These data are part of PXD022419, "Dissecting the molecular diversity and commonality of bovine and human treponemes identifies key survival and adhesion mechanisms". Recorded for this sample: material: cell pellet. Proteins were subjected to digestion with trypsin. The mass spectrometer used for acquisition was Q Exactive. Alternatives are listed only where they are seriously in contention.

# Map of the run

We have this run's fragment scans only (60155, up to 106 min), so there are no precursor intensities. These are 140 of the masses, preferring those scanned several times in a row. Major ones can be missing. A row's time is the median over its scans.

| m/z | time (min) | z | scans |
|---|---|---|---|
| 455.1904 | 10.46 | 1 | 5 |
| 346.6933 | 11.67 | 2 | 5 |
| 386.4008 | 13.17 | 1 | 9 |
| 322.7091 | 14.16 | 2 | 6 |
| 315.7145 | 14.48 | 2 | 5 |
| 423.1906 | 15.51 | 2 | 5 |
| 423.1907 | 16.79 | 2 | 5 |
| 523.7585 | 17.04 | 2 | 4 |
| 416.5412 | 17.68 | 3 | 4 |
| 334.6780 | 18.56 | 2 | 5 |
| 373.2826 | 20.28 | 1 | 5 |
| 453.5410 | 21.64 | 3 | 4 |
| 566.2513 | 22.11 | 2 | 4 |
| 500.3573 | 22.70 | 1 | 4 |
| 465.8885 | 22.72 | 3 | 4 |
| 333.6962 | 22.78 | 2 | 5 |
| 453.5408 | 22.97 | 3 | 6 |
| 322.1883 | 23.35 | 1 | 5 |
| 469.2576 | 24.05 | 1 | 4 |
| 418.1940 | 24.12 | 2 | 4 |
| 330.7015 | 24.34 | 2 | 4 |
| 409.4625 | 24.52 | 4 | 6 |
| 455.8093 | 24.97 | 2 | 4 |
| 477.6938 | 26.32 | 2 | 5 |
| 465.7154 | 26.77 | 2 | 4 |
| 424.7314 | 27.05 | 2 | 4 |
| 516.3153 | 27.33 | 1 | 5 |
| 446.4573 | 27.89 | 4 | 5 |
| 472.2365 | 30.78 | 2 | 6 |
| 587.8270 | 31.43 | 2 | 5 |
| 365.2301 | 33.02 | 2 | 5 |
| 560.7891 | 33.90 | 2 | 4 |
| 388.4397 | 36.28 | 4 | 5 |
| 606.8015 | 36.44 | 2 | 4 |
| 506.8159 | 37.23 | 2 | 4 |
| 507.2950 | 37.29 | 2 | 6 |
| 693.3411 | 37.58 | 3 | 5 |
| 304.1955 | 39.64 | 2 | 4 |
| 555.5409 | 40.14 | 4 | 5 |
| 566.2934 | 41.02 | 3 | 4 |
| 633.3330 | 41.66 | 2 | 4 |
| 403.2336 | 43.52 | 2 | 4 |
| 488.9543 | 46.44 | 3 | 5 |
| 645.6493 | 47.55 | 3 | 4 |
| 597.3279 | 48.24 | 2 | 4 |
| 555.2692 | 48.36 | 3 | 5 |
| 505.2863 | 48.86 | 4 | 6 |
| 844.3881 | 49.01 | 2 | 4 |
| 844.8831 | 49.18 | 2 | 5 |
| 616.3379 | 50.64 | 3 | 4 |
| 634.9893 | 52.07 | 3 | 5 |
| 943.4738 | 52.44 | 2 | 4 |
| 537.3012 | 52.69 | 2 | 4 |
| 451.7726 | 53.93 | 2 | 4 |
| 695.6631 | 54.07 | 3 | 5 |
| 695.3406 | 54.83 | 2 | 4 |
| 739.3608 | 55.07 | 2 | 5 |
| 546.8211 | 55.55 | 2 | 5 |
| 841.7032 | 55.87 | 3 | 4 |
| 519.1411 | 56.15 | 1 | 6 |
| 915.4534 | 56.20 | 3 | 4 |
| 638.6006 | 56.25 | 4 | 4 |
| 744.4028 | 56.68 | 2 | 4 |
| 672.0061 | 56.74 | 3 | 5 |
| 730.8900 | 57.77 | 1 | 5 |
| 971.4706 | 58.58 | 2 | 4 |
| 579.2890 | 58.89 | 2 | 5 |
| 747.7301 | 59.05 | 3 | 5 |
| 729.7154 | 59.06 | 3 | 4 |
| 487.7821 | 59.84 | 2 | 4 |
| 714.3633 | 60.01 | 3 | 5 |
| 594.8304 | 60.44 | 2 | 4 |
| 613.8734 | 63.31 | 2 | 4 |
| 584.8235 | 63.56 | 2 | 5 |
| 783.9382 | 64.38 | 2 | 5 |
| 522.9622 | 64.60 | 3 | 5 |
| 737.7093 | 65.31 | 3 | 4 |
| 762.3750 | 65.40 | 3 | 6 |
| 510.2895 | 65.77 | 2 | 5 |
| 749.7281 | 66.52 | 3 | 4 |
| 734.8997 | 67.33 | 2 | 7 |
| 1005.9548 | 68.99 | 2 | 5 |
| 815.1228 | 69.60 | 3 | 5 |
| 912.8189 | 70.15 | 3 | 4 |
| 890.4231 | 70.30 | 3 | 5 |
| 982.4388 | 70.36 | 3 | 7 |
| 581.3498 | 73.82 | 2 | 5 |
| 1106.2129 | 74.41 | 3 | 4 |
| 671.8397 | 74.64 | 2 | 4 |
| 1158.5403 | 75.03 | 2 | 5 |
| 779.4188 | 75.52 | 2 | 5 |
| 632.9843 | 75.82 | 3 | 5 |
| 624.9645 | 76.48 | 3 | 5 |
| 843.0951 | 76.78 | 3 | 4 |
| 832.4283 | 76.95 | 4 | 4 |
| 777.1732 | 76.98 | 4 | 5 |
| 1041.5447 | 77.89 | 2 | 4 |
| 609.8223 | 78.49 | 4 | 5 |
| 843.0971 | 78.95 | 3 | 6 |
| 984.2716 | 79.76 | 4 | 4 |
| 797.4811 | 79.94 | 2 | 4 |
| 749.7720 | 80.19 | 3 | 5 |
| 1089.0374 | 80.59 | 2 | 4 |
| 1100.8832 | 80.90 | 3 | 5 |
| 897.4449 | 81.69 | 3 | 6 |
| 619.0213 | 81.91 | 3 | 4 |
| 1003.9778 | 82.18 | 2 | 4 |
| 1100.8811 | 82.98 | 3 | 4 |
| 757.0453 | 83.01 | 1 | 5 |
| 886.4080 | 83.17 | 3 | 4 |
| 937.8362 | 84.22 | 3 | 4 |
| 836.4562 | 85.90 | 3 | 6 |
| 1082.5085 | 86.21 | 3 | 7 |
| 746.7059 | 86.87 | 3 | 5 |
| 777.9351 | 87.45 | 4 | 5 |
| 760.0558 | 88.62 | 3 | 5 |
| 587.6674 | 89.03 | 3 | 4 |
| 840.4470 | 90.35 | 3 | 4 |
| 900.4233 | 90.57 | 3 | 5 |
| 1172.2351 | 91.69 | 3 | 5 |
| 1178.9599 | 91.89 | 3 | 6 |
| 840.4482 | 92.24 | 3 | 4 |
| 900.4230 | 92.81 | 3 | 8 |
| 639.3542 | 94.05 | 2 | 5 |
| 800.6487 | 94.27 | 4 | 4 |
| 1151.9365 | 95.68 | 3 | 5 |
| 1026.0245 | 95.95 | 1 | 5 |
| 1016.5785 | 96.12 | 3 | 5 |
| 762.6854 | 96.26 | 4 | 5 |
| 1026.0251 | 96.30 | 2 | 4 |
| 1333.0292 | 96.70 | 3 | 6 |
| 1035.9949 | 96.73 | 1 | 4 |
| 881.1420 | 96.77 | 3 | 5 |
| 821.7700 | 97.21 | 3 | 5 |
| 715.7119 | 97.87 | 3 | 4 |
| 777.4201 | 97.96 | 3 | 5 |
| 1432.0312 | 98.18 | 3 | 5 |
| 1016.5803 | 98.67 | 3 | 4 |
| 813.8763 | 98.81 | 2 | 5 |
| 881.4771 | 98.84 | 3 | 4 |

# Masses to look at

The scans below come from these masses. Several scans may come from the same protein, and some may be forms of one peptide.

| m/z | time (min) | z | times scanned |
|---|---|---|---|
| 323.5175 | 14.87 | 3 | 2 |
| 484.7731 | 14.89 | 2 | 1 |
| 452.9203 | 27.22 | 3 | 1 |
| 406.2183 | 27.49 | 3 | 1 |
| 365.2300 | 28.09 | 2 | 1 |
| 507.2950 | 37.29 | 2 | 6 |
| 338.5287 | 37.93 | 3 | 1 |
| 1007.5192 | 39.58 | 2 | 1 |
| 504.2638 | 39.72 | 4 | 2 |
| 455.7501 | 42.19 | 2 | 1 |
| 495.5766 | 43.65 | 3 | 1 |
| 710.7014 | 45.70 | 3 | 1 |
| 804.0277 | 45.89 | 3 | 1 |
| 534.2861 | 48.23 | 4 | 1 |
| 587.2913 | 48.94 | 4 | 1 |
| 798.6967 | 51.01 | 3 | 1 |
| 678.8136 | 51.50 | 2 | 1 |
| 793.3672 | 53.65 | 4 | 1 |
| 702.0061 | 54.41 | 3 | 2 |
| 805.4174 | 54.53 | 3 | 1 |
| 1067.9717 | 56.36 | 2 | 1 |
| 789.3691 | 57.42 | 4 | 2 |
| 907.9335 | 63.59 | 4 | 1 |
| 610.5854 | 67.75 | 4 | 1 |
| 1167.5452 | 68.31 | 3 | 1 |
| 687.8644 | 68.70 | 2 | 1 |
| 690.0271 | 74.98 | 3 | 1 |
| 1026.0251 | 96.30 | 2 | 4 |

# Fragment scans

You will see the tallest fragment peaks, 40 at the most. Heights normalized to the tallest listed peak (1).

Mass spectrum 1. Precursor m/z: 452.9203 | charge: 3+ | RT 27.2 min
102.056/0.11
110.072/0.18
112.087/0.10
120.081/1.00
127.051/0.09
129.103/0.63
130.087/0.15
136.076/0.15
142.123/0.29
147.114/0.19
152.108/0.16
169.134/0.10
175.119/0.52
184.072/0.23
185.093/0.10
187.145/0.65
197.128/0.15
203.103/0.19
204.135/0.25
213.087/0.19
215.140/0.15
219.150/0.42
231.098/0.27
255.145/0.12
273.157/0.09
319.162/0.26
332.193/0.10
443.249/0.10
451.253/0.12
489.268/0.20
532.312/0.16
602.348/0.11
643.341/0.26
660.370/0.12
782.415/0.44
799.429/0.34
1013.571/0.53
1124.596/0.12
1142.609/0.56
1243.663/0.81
Proposed peptide: LTETITMVHRR
Confidence: almost certain
Marked peaks: 1243.663 -> y10+; 187.145 -> a2+; 1142.609 -> y9+; 1013.571 -> y8+; 175.119 -> y1+; 782.415 -> y6-NH3+; 231.098 -> int(TE); 213.087 -> int(TE-H2O); 203.103 -> int(TE-CO); 110.072 -> imm. H; 197.128 -> b2-H2O+; 215.140 -> b2+; 1124.596 -> y9-H2O+; 451.253 -> y3-NH3+; 102.056 -> imm. E; 112.087 -> imm. R-NH3

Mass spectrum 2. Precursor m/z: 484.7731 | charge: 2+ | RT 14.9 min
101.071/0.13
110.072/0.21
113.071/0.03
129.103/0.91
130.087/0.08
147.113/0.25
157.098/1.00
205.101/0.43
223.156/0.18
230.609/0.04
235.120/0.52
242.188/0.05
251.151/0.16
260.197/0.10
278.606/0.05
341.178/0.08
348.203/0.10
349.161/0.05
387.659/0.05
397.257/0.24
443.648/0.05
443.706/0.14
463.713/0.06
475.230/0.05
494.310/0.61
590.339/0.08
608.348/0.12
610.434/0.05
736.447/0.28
Proposed peptide: TMKNPHIK
Confidence: almost certain
Marked peaks: 129.103 -> y1-H2O+; 494.310 -> y4+; 205.101 -> a2+; 736.447 -> y6+; 147.113 -> y1+; 397.257 -> y3+; 110.072 -> imm. H; 608.348 -> y5+; 348.203 -> int(PHI); 260.197 -> y2+; 130.087 -> y1-NH3+; 475.230 -> b4+; 242.188 -> y2-H2O+; 349.161 -> int(NPH)

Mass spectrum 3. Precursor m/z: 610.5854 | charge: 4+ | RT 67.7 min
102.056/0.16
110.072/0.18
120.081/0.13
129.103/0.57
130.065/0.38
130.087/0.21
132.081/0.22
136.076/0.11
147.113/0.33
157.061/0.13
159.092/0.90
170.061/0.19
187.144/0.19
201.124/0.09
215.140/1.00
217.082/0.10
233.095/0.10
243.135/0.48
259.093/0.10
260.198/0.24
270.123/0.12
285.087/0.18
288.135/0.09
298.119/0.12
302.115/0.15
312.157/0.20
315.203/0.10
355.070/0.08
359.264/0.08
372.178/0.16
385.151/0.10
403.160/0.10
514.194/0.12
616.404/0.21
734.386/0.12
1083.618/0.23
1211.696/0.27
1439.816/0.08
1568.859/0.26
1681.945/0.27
Proposed peptide: IEWDTIIEEVKGSSHVTGVVLK
Confidence: highly likely
Marked peaks: 215.140 -> a2+; 159.092 -> imm. W; 129.103 -> y1-H2O+; 243.135 -> b2+; 147.113 -> y1+; 1211.696 -> y12+; 1681.945 -> y16+; 1568.859 -> y15+; 260.198 -> y2+; 1083.618 -> y11+; 130.087 -> y1-NH3+; 616.404 -> y6+; 110.072 -> imm. H; 102.056 -> imm. E; 372.178 -> int(IEE); 302.115 -> int(WD); 259.093 -> int(EE); 217.082 -> int(DT); 385.151 -> int(WDT-H2O); 403.160 -> int(WDT); 201.124 -> int(VT); 359.264 -> y3+; 1439.816 -> y14+

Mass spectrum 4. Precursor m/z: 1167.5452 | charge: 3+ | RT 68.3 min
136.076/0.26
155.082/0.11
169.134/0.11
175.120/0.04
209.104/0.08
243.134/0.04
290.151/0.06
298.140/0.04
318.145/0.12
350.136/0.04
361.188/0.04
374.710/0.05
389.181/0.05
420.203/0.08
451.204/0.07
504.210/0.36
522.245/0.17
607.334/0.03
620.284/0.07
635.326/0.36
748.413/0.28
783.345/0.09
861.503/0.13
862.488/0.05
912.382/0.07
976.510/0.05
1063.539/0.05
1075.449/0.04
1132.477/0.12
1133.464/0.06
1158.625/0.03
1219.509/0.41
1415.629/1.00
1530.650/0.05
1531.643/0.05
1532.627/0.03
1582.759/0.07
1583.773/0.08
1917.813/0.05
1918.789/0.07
Proposed peptide: AHGGQAILIDSLENYPGYADPVSGYEYAENMR
Confidence: almost certain
Marked peaks: 1415.629 -> y12+; 1219.509 -> y10+; 504.210 -> int(ENYP); 635.326 -> b7+; 748.413 -> b8+; 136.076 -> imm. Y; 522.245 -> b6+; 861.503 -> b9+; 318.145 -> int(YPG); 1132.477 -> y9+; 155.082 -> int(PG); 783.345 -> y6+; 420.203 -> y3+; 209.104 -> b2+; 451.204 -> b5+; 912.382 -> y7+; 620.284 -> y5+; 1063.539 -> b11+; 976.510 -> b10+; 1531.643 -> y13+ isotope; 1530.650 -> y13+; 389.181 -> int(PGYA); 374.710 -> b8++; 175.120 -> y1+; 1075.449 -> y8+; 243.134 -> int(LE); 350.136 -> int(YAD); 607.334 -> a7+; 1158.625 -> b12-H2O+

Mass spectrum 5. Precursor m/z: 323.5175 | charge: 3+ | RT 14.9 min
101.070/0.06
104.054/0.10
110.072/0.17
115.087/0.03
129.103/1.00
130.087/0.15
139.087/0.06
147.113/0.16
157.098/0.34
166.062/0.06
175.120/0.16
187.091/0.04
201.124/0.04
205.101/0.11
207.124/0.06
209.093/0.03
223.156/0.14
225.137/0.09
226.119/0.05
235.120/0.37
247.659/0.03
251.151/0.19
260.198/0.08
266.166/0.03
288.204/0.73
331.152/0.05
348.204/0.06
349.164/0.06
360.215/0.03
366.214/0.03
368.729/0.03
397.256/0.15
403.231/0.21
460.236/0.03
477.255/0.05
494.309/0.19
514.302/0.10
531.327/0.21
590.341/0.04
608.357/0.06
The same neutral mass as scan 2, in a different charge state and at about the same time. Recurring here: that scan's y1+, y2+, y3+, y4+ and y5+.
Proposed peptide: TMKNPHIK
Confidence: almost certain
Marked peaks: 129.103 -> y1-H2O+; 494.309 -> y4+; 110.072 -> imm. H; 147.113 -> y1+; 397.256 -> y3+; 130.087 -> y1-NH3+; 205.101 -> a2+; 104.054 -> imm. M; 260.198 -> y2+; 349.164 -> int(NPH); 608.357 -> y5+; 348.204 -> int(PHI); 477.255 -> int(KNPH); 247.659 -> y4++; 368.729 -> y6++; 360.215 -> y6-NH3++

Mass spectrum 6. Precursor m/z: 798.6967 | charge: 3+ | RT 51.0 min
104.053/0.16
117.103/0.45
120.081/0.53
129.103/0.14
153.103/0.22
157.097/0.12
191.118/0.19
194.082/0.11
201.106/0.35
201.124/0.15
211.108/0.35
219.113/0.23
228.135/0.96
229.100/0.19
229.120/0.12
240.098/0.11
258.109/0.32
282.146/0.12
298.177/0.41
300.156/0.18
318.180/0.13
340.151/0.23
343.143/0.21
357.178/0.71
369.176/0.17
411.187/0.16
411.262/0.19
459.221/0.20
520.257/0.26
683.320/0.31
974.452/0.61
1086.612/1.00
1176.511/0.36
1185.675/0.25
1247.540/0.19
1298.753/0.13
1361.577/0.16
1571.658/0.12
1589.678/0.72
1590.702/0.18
Proposed peptide: VQEVAFMPMNASDGPHYGANMK
Confidence: highly likely
Marked peaks: 228.135 -> b2+; 1589.678 -> y15+; 357.178 -> b3+; 974.452 -> y9+; 120.081 -> imm. F; 1176.511 -> y11+; 201.106 -> int(MP-CO); 211.108 -> b2-NH3+; 258.109 -> int(QE); 683.320 -> y6+; 520.257 -> y5+; 340.151 -> b3-NH3+; 219.113 -> int(AF); 343.143 -> int(PMN); 459.221 -> y8++; 229.100 -> int(MP); 1247.540 -> y12+; 191.118 -> int(AF-CO); 300.156 -> int(EVA); 104.053 -> imm. M; 1361.577 -> y13+; 201.124 -> int(EV-CO); 129.103 -> y1-H2O+; 318.180 -> int(VAF); 282.146 -> int(EVA-H2O); 229.120 -> int(EV); 1571.658 -> y15-H2O+; 240.098 -> int(QE-H2O)
Likely interfering peptide: SPILVGGGTIFGPKPR (2+, m/z 798.47): 298.177 -> b3+; 411.262 -> b4+; 1086.612 -> y11+; 1185.675 -> y12+; 1298.753 -> y13+

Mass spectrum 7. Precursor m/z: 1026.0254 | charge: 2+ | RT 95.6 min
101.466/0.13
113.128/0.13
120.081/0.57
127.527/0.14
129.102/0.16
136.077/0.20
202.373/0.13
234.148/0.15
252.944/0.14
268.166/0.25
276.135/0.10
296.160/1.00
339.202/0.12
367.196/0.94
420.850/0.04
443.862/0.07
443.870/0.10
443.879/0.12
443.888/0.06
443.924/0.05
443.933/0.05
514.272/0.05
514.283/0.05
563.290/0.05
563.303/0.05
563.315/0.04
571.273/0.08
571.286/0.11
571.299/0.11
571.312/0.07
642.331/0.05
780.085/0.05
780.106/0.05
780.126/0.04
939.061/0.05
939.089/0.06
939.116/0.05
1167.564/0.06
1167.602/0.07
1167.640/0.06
Proposed peptide: (pyro)-QAIAFGAEIVYENVESLSK
Confidence: highly likely
Marked peaks: 296.160 -> b3+; 367.196 -> b4+; 120.081 -> imm. F; 268.166 -> a3+; 136.077 -> imm. Y; 129.102 -> y1-H2O+; 234.148 -> y2+; 339.202 -> a4+; 571.286 -> b6+; 276.135 -> int(AFG); 1167.602 -> y10+; 514.272 -> b5+; 563.303 -> y5+; 642.331 -> b7+

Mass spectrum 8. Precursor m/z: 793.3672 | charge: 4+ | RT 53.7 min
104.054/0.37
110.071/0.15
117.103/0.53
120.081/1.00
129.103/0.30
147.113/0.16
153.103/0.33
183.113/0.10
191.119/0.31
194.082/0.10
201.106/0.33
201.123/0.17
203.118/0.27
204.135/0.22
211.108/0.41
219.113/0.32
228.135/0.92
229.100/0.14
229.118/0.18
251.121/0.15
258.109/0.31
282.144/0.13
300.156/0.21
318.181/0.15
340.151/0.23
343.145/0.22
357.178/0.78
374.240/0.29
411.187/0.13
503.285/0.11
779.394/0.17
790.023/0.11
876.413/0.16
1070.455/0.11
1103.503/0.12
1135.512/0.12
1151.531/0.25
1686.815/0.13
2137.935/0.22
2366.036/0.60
Proposed peptide: VQEVAFMPMNASDGPHYGANM(ox)KFEEGLGK
Confidence: about even
Other possibilities: VQEVAFM(ox)PMNASDGPHYGANMKFEEGLGK (less likely); VQEVAFMPM(ox)NASDGPHYGANMKFEEGLGK (less likely)
Too few site-determining ions to place the modification firmly.
Marked peaks for the first candidate: 120.081 -> imm. F; 228.135 -> b2+; 357.178 -> b3+; 2366.036 -> y22+; 211.108 -> b2-NH3+; 104.054 -> imm. M; 201.106 -> int(MP-CO); 219.113 -> int(AF); 191.119 -> int(AF-CO); 258.109 -> int(QE); 129.103 -> y1-H2O+; 374.240 -> y4+; 1151.531 -> y10-NH3+; 340.151 -> b3-NH3+; 204.135 -> y2+; 343.145 -> int(PMN); 300.156 -> int(EVA); 229.118 -> int(EV); 201.123 -> int(EV-CO); 779.394 -> y7+; 147.113 -> y1+; 110.071 -> imm. H; 318.181 -> int(VAF); 229.100 -> int(MP); 282.144 -> int(EVA-H2O); 503.285 -> y5+

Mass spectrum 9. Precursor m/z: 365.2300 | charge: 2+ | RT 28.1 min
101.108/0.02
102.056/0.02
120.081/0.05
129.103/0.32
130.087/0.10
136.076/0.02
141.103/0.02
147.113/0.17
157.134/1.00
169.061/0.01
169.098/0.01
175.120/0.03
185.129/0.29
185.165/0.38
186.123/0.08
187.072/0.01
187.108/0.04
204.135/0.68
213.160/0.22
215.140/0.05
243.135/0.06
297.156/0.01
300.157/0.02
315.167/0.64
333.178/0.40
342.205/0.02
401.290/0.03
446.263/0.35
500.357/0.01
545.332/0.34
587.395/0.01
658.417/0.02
Proposed peptide: ALVIEGK
Confidence: almost certain
Marked peaks: 157.134 -> a2+; 204.135 -> y2+; 315.167 -> y3-H2O+; 333.178 -> y3+; 185.165 -> int(LV-CO); 446.263 -> y4+; 545.332 -> y5+; 129.103 -> y1-H2O+; 185.129 -> b2+; 213.160 -> int(LV); 147.113 -> y1+; 130.087 -> y1-NH3+; 186.123 -> y2-H2O+; 243.135 -> int(IE); 215.140 -> int(IE-CO); 187.108 -> y2-NH3+; 342.205 -> int(VIE); 658.417 -> y6+; 300.157 -> int(IEG); 101.108 -> imm. K; 102.056 -> imm. E; 169.061 -> int(EG-H2O); 187.072 -> int(EG)

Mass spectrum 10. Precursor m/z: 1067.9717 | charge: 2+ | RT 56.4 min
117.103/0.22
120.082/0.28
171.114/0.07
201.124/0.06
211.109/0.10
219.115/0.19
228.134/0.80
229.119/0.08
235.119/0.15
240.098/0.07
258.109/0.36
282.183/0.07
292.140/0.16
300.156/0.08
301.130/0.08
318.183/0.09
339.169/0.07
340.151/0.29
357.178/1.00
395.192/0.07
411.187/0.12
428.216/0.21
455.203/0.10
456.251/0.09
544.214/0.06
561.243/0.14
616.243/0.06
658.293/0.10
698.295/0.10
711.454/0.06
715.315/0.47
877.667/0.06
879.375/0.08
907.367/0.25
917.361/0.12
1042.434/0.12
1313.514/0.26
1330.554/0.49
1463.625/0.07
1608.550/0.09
Against scan 6, the neutral mass is about 259.14 Da lighter. Recurring here: scan 6's b2+ and b3+. Shifted by that mass: that scan's y9+ to 715.315 (y7+ here), y15+ to 1330.554 (y13+ here).
Proposed peptide: VQEVAFMPMNASDGPHYGAN
Confidence: highly likely
Marked peaks: 357.178 -> b3+; 228.134 -> b2+; 1330.554 -> y13+; 715.315 -> y7+; 258.109 -> int(QE); 340.151 -> b3-NH3+; 120.082 -> imm. F; 1313.514 -> y13-NH3+; 428.216 -> int(QEVA); 219.115 -> int(AF); 292.140 -> int(GPH); 235.119 -> int(PH); 561.243 -> y5+; 211.109 -> b2-NH3+; 455.203 -> int(GPHY); 658.293 -> y6+; 698.295 -> y7-NH3+; 456.251 -> b4+; 318.183 -> int(VAF); 300.156 -> int(EVA); 229.119 -> int(EV); 301.130 -> int(HY); 339.169 -> b3-H2O+; 171.114 -> int(VA); 240.098 -> int(QE-H2O); 201.124 -> int(EV-CO); 544.214 -> y5-NH3+; 616.243 -> int(PMNASD)

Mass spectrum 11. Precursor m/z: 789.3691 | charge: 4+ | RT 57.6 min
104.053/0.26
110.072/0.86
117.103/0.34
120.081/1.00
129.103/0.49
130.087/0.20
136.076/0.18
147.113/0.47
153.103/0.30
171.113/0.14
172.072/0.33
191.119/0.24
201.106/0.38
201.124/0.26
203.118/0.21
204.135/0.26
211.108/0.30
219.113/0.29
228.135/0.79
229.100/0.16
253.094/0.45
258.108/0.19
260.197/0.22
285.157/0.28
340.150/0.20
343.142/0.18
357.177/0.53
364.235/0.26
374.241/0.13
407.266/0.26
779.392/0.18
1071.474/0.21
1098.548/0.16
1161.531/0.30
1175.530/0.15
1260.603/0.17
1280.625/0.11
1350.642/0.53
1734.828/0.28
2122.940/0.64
Compared with scan 6, the neutral mass is about 760.38 Da heavier. The peaks in common include that scan's b2+ and b3+. Moved by the same mass: scan 6's y5+ to 1280.625 (y12+ here), y9+ to 1734.828 (y16+ here).
Proposed peptide: VQEVAFMPMNASDGPHYGANMKFEEGLGK
Confidence: highly likely
Marked peaks: 120.081 -> imm. F; 110.072 -> imm. H; 228.135 -> b2+; 357.177 -> b3+; 129.103 -> y1-H2O+; 147.113 -> y1+; 201.106 -> int(MP-CO); 211.108 -> b2-NH3+; 219.113 -> int(AF); 1734.828 -> y16+; 104.053 -> imm. M; 204.135 -> y2+; 191.119 -> int(AF-CO); 340.150 -> b3-NH3+; 130.087 -> y1-NH3+; 258.108 -> int(QE); 136.076 -> imm. Y; 779.392 -> y7+; 343.142 -> int(PMN); 229.100 -> int(MP); 1175.530 -> y22++; 171.113 -> int(VA); 374.241 -> y4+; 1280.625 -> y12+
Likely interfering peptide: IIHDMGC(cam)PFVFIK (2+, m/z 788.90): 260.197 -> y2+; 364.235 -> b3+; 407.266 -> y3+; 1071.474 -> b9+; 1098.548 -> y9+; 1350.642 -> y11+

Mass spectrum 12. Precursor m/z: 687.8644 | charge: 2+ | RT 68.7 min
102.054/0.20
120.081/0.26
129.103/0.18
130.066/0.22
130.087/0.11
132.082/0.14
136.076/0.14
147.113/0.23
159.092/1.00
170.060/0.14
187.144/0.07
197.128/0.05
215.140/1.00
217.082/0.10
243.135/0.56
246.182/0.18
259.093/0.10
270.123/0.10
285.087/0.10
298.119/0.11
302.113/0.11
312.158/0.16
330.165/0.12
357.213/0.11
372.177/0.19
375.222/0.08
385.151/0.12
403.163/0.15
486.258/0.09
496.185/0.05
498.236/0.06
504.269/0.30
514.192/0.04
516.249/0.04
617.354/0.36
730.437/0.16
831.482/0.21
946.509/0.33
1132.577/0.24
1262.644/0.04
Compared with scan 3, the neutral mass is about 1064.60 Da lighter. The peaks in common include scan 3's b2+ and y1+. Moved by the same mass: scan 3's y14+ to 375.222 (y3+ here), y15+ to 504.269 (y4+ here), y16+ to 617.354 (y5+ here).
Proposed peptide: IEWDTIIEEVK
Confidence: almost certain
Marked peaks: 159.092 -> imm. W; 215.140 -> a2+; 243.135 -> b2+; 617.354 -> y5+; 946.509 -> y8+; 504.269 -> y4+; 147.113 -> y1+; 831.482 -> y7+; 102.054 -> imm. E; 372.177 -> int(IEE); 246.182 -> y2+; 129.103 -> y1-H2O+; 312.158 -> int(DTI-H2O); 730.437 -> y6+; 403.163 -> int(WDT); 330.165 -> int(DTI); 385.151 -> int(WDT-H2O); 302.113 -> int(WD); 357.213 -> y3-H2O+; 130.087 -> y1-NH3+; 259.093 -> int(EE); 217.082 -> int(DT); 486.258 -> y4-H2O+; 375.222 -> y3+; 516.249 -> int(WDTI)

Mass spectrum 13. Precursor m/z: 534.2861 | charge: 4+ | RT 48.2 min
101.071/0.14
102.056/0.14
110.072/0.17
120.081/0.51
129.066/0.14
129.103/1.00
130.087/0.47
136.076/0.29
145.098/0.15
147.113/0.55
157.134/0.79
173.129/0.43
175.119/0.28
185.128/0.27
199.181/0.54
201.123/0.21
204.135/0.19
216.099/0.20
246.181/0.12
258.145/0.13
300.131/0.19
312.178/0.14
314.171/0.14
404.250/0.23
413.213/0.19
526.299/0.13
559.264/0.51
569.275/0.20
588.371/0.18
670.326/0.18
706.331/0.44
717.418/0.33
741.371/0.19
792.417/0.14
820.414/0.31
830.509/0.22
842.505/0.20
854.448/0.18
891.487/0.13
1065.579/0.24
Proposed peptide: TADKTYTSLTVVLATGAEHR
Confidence: highly likely
Marked peaks: 136.076 -> imm. Y; 175.119 -> y1+; 569.275 -> y5+; 741.371 -> y7+; 670.326 -> y6+; 854.448 -> y8+; 110.072 -> imm. H; 145.098 -> a2+; 312.178 -> y2+; 102.056 -> imm. E

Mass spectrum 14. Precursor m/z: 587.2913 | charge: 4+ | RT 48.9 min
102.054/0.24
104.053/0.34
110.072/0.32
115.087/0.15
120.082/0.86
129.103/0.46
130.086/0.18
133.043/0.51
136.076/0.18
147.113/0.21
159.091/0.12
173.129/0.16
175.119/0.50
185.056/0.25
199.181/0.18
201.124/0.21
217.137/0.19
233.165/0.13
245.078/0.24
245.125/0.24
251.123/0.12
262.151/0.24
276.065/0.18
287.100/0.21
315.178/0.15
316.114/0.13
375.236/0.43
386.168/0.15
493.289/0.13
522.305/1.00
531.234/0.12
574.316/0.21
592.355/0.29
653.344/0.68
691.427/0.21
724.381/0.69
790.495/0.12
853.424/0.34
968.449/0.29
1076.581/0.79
Proposed peptide: NKHIVVVGGGDAAC(cam)DEAMFLSR
Confidence: almost certain
Marked peaks: 522.305 -> y4+; 120.082 -> imm. F; 1076.581 -> b11+; 724.381 -> y6+; 653.344 -> y5+; 133.043 -> imm. C(cam); 175.119 -> y1+; 375.236 -> y3+; 104.053 -> imm. M; 853.424 -> y7+; 110.072 -> imm. H; 968.449 -> y8+; 592.355 -> b5+; 102.054 -> imm. E; 262.151 -> y2+; 245.125 -> y2-NH3+; 245.078 -> int(DE); 691.427 -> b6+; 287.100 -> int(GGGD); 574.316 -> b12++; 201.124 -> int(LS); 276.065 -> int(C(cam)D); 173.129 -> int(LS-CO); 316.114 -> int(DEA); 493.289 -> b4+; 790.495 -> b7+

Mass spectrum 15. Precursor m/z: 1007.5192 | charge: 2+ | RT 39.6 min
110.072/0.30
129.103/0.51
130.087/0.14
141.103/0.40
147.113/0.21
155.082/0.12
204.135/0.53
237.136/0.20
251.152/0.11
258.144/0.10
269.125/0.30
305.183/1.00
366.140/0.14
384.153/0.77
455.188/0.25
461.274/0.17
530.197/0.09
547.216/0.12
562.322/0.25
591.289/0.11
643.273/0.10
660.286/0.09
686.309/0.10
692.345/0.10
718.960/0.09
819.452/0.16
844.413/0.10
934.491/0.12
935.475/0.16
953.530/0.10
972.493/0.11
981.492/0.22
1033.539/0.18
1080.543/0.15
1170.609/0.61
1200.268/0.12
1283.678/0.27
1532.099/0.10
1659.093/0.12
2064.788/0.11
Proposed peptide: APGNDYLLHVDKETGVTGK
Confidence: almost certain
Marked peaks: 305.183 -> y3+; 384.153 -> int(PGND); 1170.609 -> y11+; 204.135 -> y2+; 129.103 -> y1-H2O+; 141.103 -> a2+; 269.125 -> int(PGN); 110.072 -> imm. H; 1283.678 -> y12+; 455.188 -> b5+; 562.322 -> y6+; 981.492 -> b9+; 147.113 -> y1+; 237.136 -> int(HV); 1033.539 -> y10+; 461.274 -> y5+; 819.452 -> y8+; 1080.543 -> b10+; 130.087 -> y1-NH3+; 934.491 -> y9+; 547.216 -> int(PGNDY); 155.082 -> int(PG); 251.152 -> int(LH); 258.144 -> int(KE); 844.413 -> b8+

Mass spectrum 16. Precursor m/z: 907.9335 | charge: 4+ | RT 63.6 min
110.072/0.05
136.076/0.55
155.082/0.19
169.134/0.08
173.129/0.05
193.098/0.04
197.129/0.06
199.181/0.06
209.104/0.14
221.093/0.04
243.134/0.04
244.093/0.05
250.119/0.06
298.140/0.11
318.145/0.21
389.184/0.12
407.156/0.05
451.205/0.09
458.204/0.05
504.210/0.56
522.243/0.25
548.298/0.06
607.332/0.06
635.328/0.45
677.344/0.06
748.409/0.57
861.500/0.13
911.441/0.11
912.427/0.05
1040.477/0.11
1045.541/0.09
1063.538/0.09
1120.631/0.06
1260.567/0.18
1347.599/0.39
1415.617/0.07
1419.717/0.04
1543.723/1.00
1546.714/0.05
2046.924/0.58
Relative to scan 4, the neutral mass is about 128.09 Da heavier. Shared peaks include scan 4's b2+, b5+, b6+, b7+, b8+ and b9+. Moved by the same mass: scan 4's y3+ to 548.298 (y4+ here), y6+ to 911.441 (y7+ here), y7+ to 1040.477 (y8+ here), y9+ to 1260.567 (y10+ here), y10+ to 1347.599 (y11+ here).
Proposed peptide: AHGGQAILIDSLENYPGYADPVSGYEYAENMRK
Confidence: almost certain
Marked peaks: 1543.723 -> y13+; 2046.924 -> y18+; 748.409 -> b8+; 504.210 -> int(ENYP); 136.076 -> imm. Y; 635.328 -> b7+; 1347.599 -> y11+; 522.243 -> b6+; 318.145 -> int(YPG); 155.082 -> int(PG); 1260.567 -> y10+; 209.104 -> b2+; 861.500 -> b9+; 389.184 -> int(PGYA); 1040.477 -> y8+; 911.441 -> y7+; 451.205 -> b5+; 1045.541 -> b11-H2O+; 169.134 -> int(PV-CO); 197.129 -> int(PV); 677.344 -> y5+; 607.332 -> a7+; 548.298 -> y4+; 244.093 -> int(EN); 407.156 -> int(ENY); 110.072 -> imm. H; 243.134 -> int(LE); 1419.717 -> b14+; 221.093 -> int(GY); 193.098 -> int(GY-CO)

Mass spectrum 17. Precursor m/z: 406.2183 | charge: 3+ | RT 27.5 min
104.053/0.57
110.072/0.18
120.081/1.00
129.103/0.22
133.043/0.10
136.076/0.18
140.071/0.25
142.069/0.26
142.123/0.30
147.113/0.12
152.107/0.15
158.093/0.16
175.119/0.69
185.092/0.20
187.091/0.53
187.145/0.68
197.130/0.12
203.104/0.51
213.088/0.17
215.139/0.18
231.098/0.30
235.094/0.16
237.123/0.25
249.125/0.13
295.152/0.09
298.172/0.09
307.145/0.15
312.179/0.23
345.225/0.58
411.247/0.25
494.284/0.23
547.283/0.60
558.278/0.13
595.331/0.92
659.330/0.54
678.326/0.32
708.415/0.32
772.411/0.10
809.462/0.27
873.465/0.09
Against scan 1, the neutral mass is about 140.11 Da lighter. The peaks in common include that scan's b2+ and y1+. Moved by the same mass: that scan's y8+ to 873.465 (y7+ here).
Proposed peptide: LTETITM(ox)VHR
Confidence: almost certain
Marked peaks: 595.331 -> y5-CH4SO+; 175.119 -> y1+; 187.145 -> a2+; 104.053 -> imm. M; 659.330 -> y5+; 708.415 -> y6-CH4SO+; 809.462 -> y7-CH4SO+; 411.247 -> y3+; 494.284 -> y4-CH4SO+; 312.179 -> y2+; 215.139 -> b2+; 110.072 -> imm. H; 158.093 -> y1-NH3+; 558.278 -> y4+; 197.130 -> b2-H2O+; 772.411 -> y6+; 873.465 -> y7+; 295.152 -> y2-NH3+

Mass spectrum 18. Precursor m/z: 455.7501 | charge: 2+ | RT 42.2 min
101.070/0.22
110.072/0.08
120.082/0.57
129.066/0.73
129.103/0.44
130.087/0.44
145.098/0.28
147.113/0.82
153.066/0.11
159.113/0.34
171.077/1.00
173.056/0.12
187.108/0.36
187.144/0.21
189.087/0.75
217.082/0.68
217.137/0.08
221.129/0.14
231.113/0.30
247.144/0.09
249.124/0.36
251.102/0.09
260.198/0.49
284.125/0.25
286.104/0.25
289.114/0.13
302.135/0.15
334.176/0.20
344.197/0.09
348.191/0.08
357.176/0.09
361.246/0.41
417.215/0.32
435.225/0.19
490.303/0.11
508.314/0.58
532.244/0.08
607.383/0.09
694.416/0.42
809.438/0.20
Proposed peptide: TDSVFTIK
Confidence: almost certain
Marked peaks: 147.113 -> y1+; 189.087 -> a2+; 217.082 -> b2+; 508.314 -> y4+; 120.082 -> imm. F; 260.198 -> y2+; 129.103 -> y1-H2O+; 130.087 -> y1-NH3+; 694.416 -> y6+; 361.246 -> y3+; 249.124 -> int(FT); 187.108 -> int(SV); 159.113 -> int(SV-CO); 231.113 -> int(FT-H2O); 284.125 -> int(DSV-H2O); 286.104 -> b3-H2O+; 809.438 -> y7+; 334.176 -> int(SVF); 435.225 -> int(SVFT); 302.135 -> int(DSV); 221.129 -> int(FT-CO); 490.303 -> y4-H2O+; 607.383 -> y5+; 247.144 -> int(VF); 532.244 -> b5-H2O+; 348.191 -> int(VFT)

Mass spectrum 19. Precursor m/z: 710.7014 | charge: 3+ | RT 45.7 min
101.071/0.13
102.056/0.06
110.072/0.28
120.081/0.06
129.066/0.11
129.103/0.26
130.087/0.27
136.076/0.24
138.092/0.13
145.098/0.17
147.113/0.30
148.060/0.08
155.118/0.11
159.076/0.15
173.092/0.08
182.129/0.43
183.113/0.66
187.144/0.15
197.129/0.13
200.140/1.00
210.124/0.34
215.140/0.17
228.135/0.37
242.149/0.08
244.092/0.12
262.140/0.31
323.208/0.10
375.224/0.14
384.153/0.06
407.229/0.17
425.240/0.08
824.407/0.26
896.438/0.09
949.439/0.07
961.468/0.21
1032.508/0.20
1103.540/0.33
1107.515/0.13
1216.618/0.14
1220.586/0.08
Proposed peptide: QVITASADGAIAAHSAAGYIDK
Confidence: highly likely
Marked peaks: 200.140 -> a2+; 228.135 -> b2+; 210.124 -> b2-H2O+; 1103.540 -> y11+; 262.140 -> y2+; 147.113 -> y1+; 110.072 -> imm. H; 130.087 -> y1-NH3+; 824.407 -> y8+; 129.103 -> y1-H2O+; 136.076 -> imm. Y; 961.468 -> y9+; 1032.508 -> y10+; 145.098 -> int(TA-CO); 215.140 -> int(IT); 159.076 -> int(AS); 187.144 -> int(IT-CO); 375.224 -> y3+; 1216.618 -> y12+; 197.129 -> int(IT-H2O); 101.071 -> a1+; 244.092 -> int(ADG); 129.066 -> int(GA); 323.208 -> b3-H2O+; 896.438 -> b10-H2O+; 242.149 -> int(GAI); 173.092 -> int(TA); 425.240 -> b4-NH3+

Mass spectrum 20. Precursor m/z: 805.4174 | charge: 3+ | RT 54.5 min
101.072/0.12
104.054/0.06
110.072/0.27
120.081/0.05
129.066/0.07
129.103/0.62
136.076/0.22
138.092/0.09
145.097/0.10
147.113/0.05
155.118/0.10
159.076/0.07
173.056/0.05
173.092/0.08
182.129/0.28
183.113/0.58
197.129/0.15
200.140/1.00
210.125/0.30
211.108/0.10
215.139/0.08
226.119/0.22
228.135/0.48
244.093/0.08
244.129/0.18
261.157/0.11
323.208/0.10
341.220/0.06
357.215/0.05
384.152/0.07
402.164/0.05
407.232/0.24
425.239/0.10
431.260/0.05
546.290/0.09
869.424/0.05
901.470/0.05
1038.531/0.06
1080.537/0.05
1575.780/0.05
Relative to scan 19, this peptide measures about 284.15 Da heavier. Recurring here: that scan's b2+. Moved by the same mass: that scan's y1+ to 431.260 (y4+ here), y2+ to 546.290 (y5+ here).
Proposed peptide: QVITASADGAIAAHSAAGYIDKLNG
Confidence: about even
Marked peaks: 200.140 -> a2+; 228.135 -> b2+; 210.125 -> b2-H2O+; 110.072 -> imm. H; 136.076 -> imm. Y; 244.129 -> int(DK); 197.129 -> int(IT-H2O); 101.072 -> a1+; 211.108 -> b2-NH3+; 425.239 -> b4-NH3+; 323.208 -> b3-H2O+; 145.097 -> int(TA-CO); 546.290 -> y5+; 244.093 -> int(ADG); 215.139 -> int(IT); 173.092 -> int(TA); 129.066 -> int(GA); 159.076 -> int(AS); 341.220 -> b3+; 1575.780 -> b18-NH3+; 173.056 -> y2-NH3+; 357.215 -> int(IDK); 869.424 -> b19-H2O++; 431.260 -> y4+

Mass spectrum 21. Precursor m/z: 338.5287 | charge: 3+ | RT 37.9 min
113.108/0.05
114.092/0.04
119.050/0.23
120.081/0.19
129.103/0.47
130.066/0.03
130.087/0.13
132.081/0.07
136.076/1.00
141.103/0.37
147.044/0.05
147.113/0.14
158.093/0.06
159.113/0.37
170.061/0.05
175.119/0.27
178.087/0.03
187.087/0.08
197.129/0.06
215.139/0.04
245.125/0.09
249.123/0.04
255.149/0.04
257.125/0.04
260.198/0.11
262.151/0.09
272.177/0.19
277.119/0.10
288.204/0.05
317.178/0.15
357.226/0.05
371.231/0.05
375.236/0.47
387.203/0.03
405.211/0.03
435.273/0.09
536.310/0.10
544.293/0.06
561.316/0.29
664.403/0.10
Proposed peptide: YSVKFEIK
Confidence: almost certain
Marked peaks: 136.076 -> imm. Y; 129.103 -> y1-H2O+; 375.236 -> int(VKF); 120.081 -> imm. F; 147.113 -> y1+; 130.087 -> y1-NH3+; 260.198 -> y2+; 536.310 -> y4+; 664.403 -> y5+; 371.231 -> y3-H2O+; 405.211 -> int(KFE); 387.203 -> int(KFE-H2O)

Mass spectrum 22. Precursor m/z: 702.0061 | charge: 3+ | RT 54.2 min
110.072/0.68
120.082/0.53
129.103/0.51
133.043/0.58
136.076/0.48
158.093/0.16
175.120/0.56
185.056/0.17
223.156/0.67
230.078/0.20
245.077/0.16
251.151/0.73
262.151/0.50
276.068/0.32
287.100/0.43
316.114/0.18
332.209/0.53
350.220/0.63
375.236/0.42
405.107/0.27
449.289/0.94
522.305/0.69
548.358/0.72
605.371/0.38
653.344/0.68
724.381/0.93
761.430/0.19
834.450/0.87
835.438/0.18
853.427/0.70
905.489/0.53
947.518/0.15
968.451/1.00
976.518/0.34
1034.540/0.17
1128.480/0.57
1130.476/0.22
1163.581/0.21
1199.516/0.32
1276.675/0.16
Compared with scan 14, the neutral mass is about 242.14 Da lighter. Shared peaks include scan 14's y1+, y2+, y3+, y4+, y5+, y6+, y7+ and y8+. Shifted by that mass: scan 14's b4+ to 251.151 (b2+ here), b5+ to 350.220 (b3+ here), b6+ to 449.289 (b4+ here), b7+ to 548.358 (b5+ here), b11+ to 834.450 (b9+ here).
Proposed peptide: HIVVVGGGDAAC(cam)DEAMFLSR
Confidence: almost certain
Marked peaks: 968.451 -> y8+; 449.289 -> b4+; 724.381 -> y6+; 834.450 -> b9+; 251.151 -> b2+; 548.358 -> b5+; 853.427 -> y7+; 522.305 -> y4+; 110.072 -> imm. H; 653.344 -> y5+; 223.156 -> a2+; 350.220 -> b3+; 133.043 -> imm. C(cam); 1128.480 -> y9+; 175.120 -> y1+; 905.489 -> b10+; 120.082 -> imm. F; 332.209 -> b3-H2O+; 262.151 -> y2+; 287.100 -> int(GGGD); 375.236 -> y3+; 605.371 -> b6+; 976.518 -> b11+; 276.068 -> int(C(cam)D); 1199.516 -> y10+; 405.107 -> int(C(cam)DE); 230.078 -> int(GGD); 316.114 -> int(DEA); 245.077 -> int(DE); 158.093 -> y1-NH3+

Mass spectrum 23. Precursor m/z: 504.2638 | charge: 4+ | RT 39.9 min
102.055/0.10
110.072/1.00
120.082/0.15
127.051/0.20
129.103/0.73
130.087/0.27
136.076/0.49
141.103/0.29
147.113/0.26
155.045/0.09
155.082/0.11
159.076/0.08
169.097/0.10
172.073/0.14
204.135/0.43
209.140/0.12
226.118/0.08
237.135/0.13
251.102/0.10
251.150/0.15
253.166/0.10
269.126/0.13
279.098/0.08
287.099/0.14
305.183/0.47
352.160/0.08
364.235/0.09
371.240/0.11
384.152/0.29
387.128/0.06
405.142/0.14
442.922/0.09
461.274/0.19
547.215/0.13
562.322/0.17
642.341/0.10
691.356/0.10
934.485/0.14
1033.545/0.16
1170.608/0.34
The same neutral mass as scan 15, at another charge and at about the same time. Shared peaks include that scan's y1+, y2+, y3+, y5+, y6+, y9+, y10+ and y11+.
Proposed peptide: APGNDYLLHVDKETGVTGK
Confidence: almost certain
Marked peaks: 110.072 -> imm. H; 129.103 -> y1-H2O+; 136.076 -> imm. Y; 305.183 -> y3+; 204.135 -> y2+; 1170.608 -> y11+; 384.152 -> int(PGND); 141.103 -> a2+; 130.087 -> y1-NH3+; 147.113 -> y1+; 461.274 -> y5+; 562.322 -> y6+; 1033.545 -> y10+; 251.150 -> int(LH); 172.073 -> int(GN); 287.099 -> int(GND); 934.485 -> y9+; 269.126 -> int(PGN); 237.135 -> int(HV); 547.215 -> int(PGNDY); 209.140 -> int(HV-CO); 155.082 -> int(PG); 251.102 -> int(DY-CO); 691.356 -> y7+; 642.341 -> y12++; 169.097 -> b2+; 102.055 -> imm. E; 364.235 -> int(LLH); 226.118 -> b3+; 352.160 -> int(HVD); 159.076 -> int(TG); 279.098 -> int(DY)

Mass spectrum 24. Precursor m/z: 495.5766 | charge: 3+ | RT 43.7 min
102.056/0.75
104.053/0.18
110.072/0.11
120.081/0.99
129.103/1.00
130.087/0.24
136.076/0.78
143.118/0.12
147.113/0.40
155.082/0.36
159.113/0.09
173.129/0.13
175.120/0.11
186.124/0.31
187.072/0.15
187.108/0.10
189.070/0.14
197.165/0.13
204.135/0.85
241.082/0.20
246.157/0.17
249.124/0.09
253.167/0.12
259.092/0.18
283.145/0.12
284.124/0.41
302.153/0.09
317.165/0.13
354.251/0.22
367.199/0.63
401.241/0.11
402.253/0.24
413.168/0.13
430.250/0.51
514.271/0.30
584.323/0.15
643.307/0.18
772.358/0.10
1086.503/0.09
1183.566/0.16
Proposed peptide: KMGIPGEEEFYGK
Confidence: almost certain
Marked peaks: 129.103 -> y1-H2O+; 120.081 -> imm. F; 204.135 -> y2+; 136.076 -> imm. Y; 102.056 -> imm. E; 367.199 -> y3+; 430.250 -> b4+; 284.124 -> int(PGE); 147.113 -> y1+; 155.082 -> int(PG); 186.124 -> y2-H2O+; 514.271 -> y4+; 130.087 -> y1-NH3+; 402.253 -> a4+; 241.082 -> int(EE-H2O); 104.053 -> imm. M; 643.307 -> y5+; 259.092 -> int(EE); 187.072 -> int(GE); 584.323 -> b6+; 189.070 -> int(MG); 413.168 -> int(PGEE); 317.165 -> b3+; 772.358 -> y6+; 187.108 -> y2-NH3+; 302.153 -> int(MGI); 249.124 -> y4-NH3++

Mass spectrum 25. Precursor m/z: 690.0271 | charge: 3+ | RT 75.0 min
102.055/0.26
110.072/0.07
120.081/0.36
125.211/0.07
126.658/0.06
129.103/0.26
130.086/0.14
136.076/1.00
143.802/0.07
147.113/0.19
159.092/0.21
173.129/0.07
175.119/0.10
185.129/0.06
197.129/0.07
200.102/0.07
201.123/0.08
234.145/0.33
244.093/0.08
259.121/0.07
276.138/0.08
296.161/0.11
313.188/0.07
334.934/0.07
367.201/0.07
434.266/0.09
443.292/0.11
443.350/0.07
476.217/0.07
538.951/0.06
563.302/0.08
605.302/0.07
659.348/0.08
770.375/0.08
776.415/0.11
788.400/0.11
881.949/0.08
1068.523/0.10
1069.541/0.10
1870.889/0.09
Relative to scan 7, this peptide measures about 17.02 Da heavier. Shared peaks include that scan's y2+ and y5+. Moved by the same mass: that scan's b3+ to 313.188, b7+ to 659.348.
Proposed peptide: QAIAFGAEIVYENVESLSK
Confidence: almost certain
Marked peaks: 136.076 -> imm. Y; 120.081 -> imm. F; 234.145 -> y2+; 129.103 -> y1-H2O+; 102.055 -> imm. E; 147.113 -> y1+; 130.086 -> y1-NH3+; 296.161 -> b3-NH3+; 776.415 -> y7+; 788.400 -> b8+; 1068.523 -> y9+; 434.266 -> y4+; 770.375 -> b8-H2O+; 563.302 -> y5+; 659.348 -> b7+; 276.138 -> int(AFG); 201.123 -> int(SL); 244.093 -> int(EN); 200.102 -> b2+; 173.129 -> int(SL-CO); 313.188 -> b3+; 367.201 -> b4-NH3+; 185.129 -> int(AI)

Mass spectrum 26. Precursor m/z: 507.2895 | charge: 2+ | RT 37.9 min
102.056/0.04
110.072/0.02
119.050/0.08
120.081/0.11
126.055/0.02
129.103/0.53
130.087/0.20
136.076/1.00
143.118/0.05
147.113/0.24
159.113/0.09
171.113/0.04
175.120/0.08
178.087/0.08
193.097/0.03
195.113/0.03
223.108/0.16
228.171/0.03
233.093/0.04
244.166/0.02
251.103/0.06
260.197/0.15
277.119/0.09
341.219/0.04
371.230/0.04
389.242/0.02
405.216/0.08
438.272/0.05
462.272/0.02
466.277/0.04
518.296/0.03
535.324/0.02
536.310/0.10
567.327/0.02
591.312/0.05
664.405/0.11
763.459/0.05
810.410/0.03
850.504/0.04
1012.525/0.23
Same neutral mass as scan 21, in a different charge state and at about the same time. Shared peaks include scan 21's y1+, y2+, y4+ and y5+.
Proposed peptide: YSVKFEIK
Confidence: almost certain
Marked peaks: 136.076 -> imm. Y; 129.103 -> y1-H2O+; 147.113 -> y1+; 130.087 -> y1-NH3+; 223.108 -> a2+; 260.197 -> y2+; 664.405 -> y5+; 120.081 -> imm. F; 536.310 -> y4+; 277.119 -> int(FE); 405.216 -> int(KFE); 251.103 -> b2+; 371.230 -> y3-H2O+; 102.056 -> imm. E; 233.093 -> b2-H2O+; 850.504 -> y7+; 518.296 -> y4-H2O+; 228.171 -> int(VK); 462.272 -> int(SVKF); 389.242 -> y3+

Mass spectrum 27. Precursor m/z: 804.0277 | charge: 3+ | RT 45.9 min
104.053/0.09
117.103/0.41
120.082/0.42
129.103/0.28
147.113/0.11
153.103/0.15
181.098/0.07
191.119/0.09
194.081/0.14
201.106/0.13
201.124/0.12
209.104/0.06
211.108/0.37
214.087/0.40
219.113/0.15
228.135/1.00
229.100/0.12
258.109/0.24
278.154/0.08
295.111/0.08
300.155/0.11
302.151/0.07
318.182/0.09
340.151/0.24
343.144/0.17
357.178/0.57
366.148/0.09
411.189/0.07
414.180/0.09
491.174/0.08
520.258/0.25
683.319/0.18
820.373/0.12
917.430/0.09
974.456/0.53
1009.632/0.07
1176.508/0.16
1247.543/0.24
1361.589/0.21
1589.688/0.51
Relative to scan 6, the neutral mass is about 15.99 Da heavier. Recurring here: scan 6's b3+, y5+, y6+, y9+, y11+, y12+, y13+ and y15+.
Proposed peptide: VQEVAFM(ox)PMNASDGPHYGANMK
Confidence: almost certain
Marked peaks: 228.135 -> b2+; 357.178 -> b3+; 974.456 -> y9+; 1589.688 -> y15+; 120.082 -> imm. F; 211.108 -> b2-NH3+; 129.103 -> y1-H2O+; 520.258 -> y5+; 258.109 -> int(QE); 340.151 -> b3-NH3+; 1247.543 -> y12+; 1361.589 -> y13+; 683.319 -> y6+; 343.144 -> int(PMN); 1176.508 -> y11+; 219.113 -> int(AF); 201.106 -> int(PM-CO); 229.100 -> int(PM); 820.373 -> y7+; 300.155 -> int(EVA); 147.113 -> y1+; 104.053 -> imm. M; 318.182 -> int(VAF); 917.430 -> y8+; 191.119 -> int(AF-CO); 414.180 -> int(PMNA); 366.148 -> int(AFM(ox)); 295.111 -> int(FM(ox)); 278.154 -> y2+

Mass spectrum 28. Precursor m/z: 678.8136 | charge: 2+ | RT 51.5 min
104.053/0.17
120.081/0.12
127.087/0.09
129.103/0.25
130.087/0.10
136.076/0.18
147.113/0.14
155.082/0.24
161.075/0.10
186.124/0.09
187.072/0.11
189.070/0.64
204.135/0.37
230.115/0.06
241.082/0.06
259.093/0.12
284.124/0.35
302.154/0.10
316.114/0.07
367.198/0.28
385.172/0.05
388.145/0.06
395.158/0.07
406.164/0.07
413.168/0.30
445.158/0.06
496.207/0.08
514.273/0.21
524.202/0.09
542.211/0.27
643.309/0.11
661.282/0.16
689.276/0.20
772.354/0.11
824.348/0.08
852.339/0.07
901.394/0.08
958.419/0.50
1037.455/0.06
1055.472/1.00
Compared with scan 24, this peptide measures about 128.10 Da lighter. The peaks in common include scan 24's y1+, y2+, y3+, y4+, y5+ and y6+. Shifted by that mass: scan 24's b3+ to 189.070 (b2+ here), b4+ to 302.154 (b3+ here).
Proposed peptide: MGIPGEEEFYGK
Confidence: almost certain
Marked peaks: 1055.472 -> y9+; 189.070 -> b2+; 958.419 -> y8+; 204.135 -> y2+; 284.124 -> int(PGE); 413.168 -> int(PGEE); 367.198 -> y3+; 542.211 -> int(PGEEE); 129.103 -> y1-H2O+; 155.082 -> int(PG); 514.273 -> y4+; 689.276 -> int(PGEEEF); 136.076 -> imm. Y; 104.053 -> imm. M; 147.113 -> y1+; 120.081 -> imm. F; 259.093 -> int(EE); 187.072 -> int(GE); 643.309 -> y5+; 772.354 -> y6+; 161.075 -> a2+; 130.087 -> y1-NH3+; 302.154 -> b3+; 186.124 -> y2-H2O+; 127.087 -> int(PG-CO); 901.394 -> y7+; 316.114 -> int(GEE); 406.164 -> int(EEF); 445.158 -> int(GEEE); 1037.455 -> y9-H2O+; 241.082 -> int(EE-H2O)

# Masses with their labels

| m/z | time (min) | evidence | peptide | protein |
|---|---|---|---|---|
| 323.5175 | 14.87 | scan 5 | TMKNPHIK | trxB |
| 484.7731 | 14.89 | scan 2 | TMKNPHIK | trxB |
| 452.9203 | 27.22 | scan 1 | LTETITMVHRR | trxB |
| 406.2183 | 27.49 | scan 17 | LTETITM(ox)VHR | trxB |
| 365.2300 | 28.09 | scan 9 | ALVIEGK | trxB |
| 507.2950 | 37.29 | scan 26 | YSVKFEIK | tpd |
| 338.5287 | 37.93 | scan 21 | YSVKFEIK | tpd |
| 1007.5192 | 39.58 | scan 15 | APGNDYLLHVDKETGVTGK | tpd |
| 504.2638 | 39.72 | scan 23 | APGNDYLLHVDKETGVTGK | tpd |
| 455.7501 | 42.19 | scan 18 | TDSVFTIK | trxB |
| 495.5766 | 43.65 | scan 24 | KMGIPGEEEFYGK | trxB |
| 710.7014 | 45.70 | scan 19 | QVITASADGAIAAHSAAGYIDK | trxB |
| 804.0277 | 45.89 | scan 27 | VQEVAFM(ox)PMNASDGPHYGANMK | tpd |
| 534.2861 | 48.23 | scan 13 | TADKTYTSLTVVLATGAEHR | trxB |
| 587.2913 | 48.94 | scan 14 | NKHIVVVGGGDAAC(cam)DEAMFLSR | trxB |
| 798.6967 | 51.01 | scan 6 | VQEVAFMPMNASDGPHYGANMK | tpd |
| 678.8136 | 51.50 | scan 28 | MGIPGEEEFYGK | trxB |
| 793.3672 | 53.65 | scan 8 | VQEVAFMPMNASDGPHYGANM(ox)KFEEGLGK (site uncertain) | tpd |
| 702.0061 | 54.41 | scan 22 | HIVVVGGGDAAC(cam)DEAMFLSR | trxB |
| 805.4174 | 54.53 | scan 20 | QVITASADGAIAAHSAAGYIDKLNG (uncertain) | trxB, if the peptide is right |
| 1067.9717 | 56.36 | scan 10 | VQEVAFMPMNASDGPHYGAN | tpd |
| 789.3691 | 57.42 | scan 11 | VQEVAFMPMNASDGPHYGANMKFEEGLGK | tpd |
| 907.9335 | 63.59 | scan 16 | AHGGQAILIDSLENYPGYADPVSGYEYAENMRK | trxB |
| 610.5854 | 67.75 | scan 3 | IEWDTIIEEVKGSSHVTGVVLK | trxB |
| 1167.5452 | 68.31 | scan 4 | AHGGQAILIDSLENYPGYADPVSGYEYAENMR | trxB |
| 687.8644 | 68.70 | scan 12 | IEWDTIIEEVK | trxB |
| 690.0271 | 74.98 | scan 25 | QAIAFGAEIVYENVESLSK | trxB |
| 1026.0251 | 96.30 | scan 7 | (pyro)-QAIAFGAEIVYENVESLSK | trxB |

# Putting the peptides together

- Scans 1, 2, 3, 4, 5, 7, 9, 12, 13, 14, 16, 17, 18, 19, 22, 24, 25 and 28: 16 peptides of Thioredoxin reductase (trxB, A0A0B7GWQ5, Treponema phagedenis). These scans cover residues 30-129, 144-176, 189-218 and 283-304 of its 307 residues. Scan 20 may belong here too.
- Scans 6, 8, 10, 11, 15, 21, 23, 26 and 27: 5 peptides of 34 kDa membrane antigen (tpd, A0A0B7H054, Treponema phagedenis). These scans cover residues 133-188 of its 208 residues.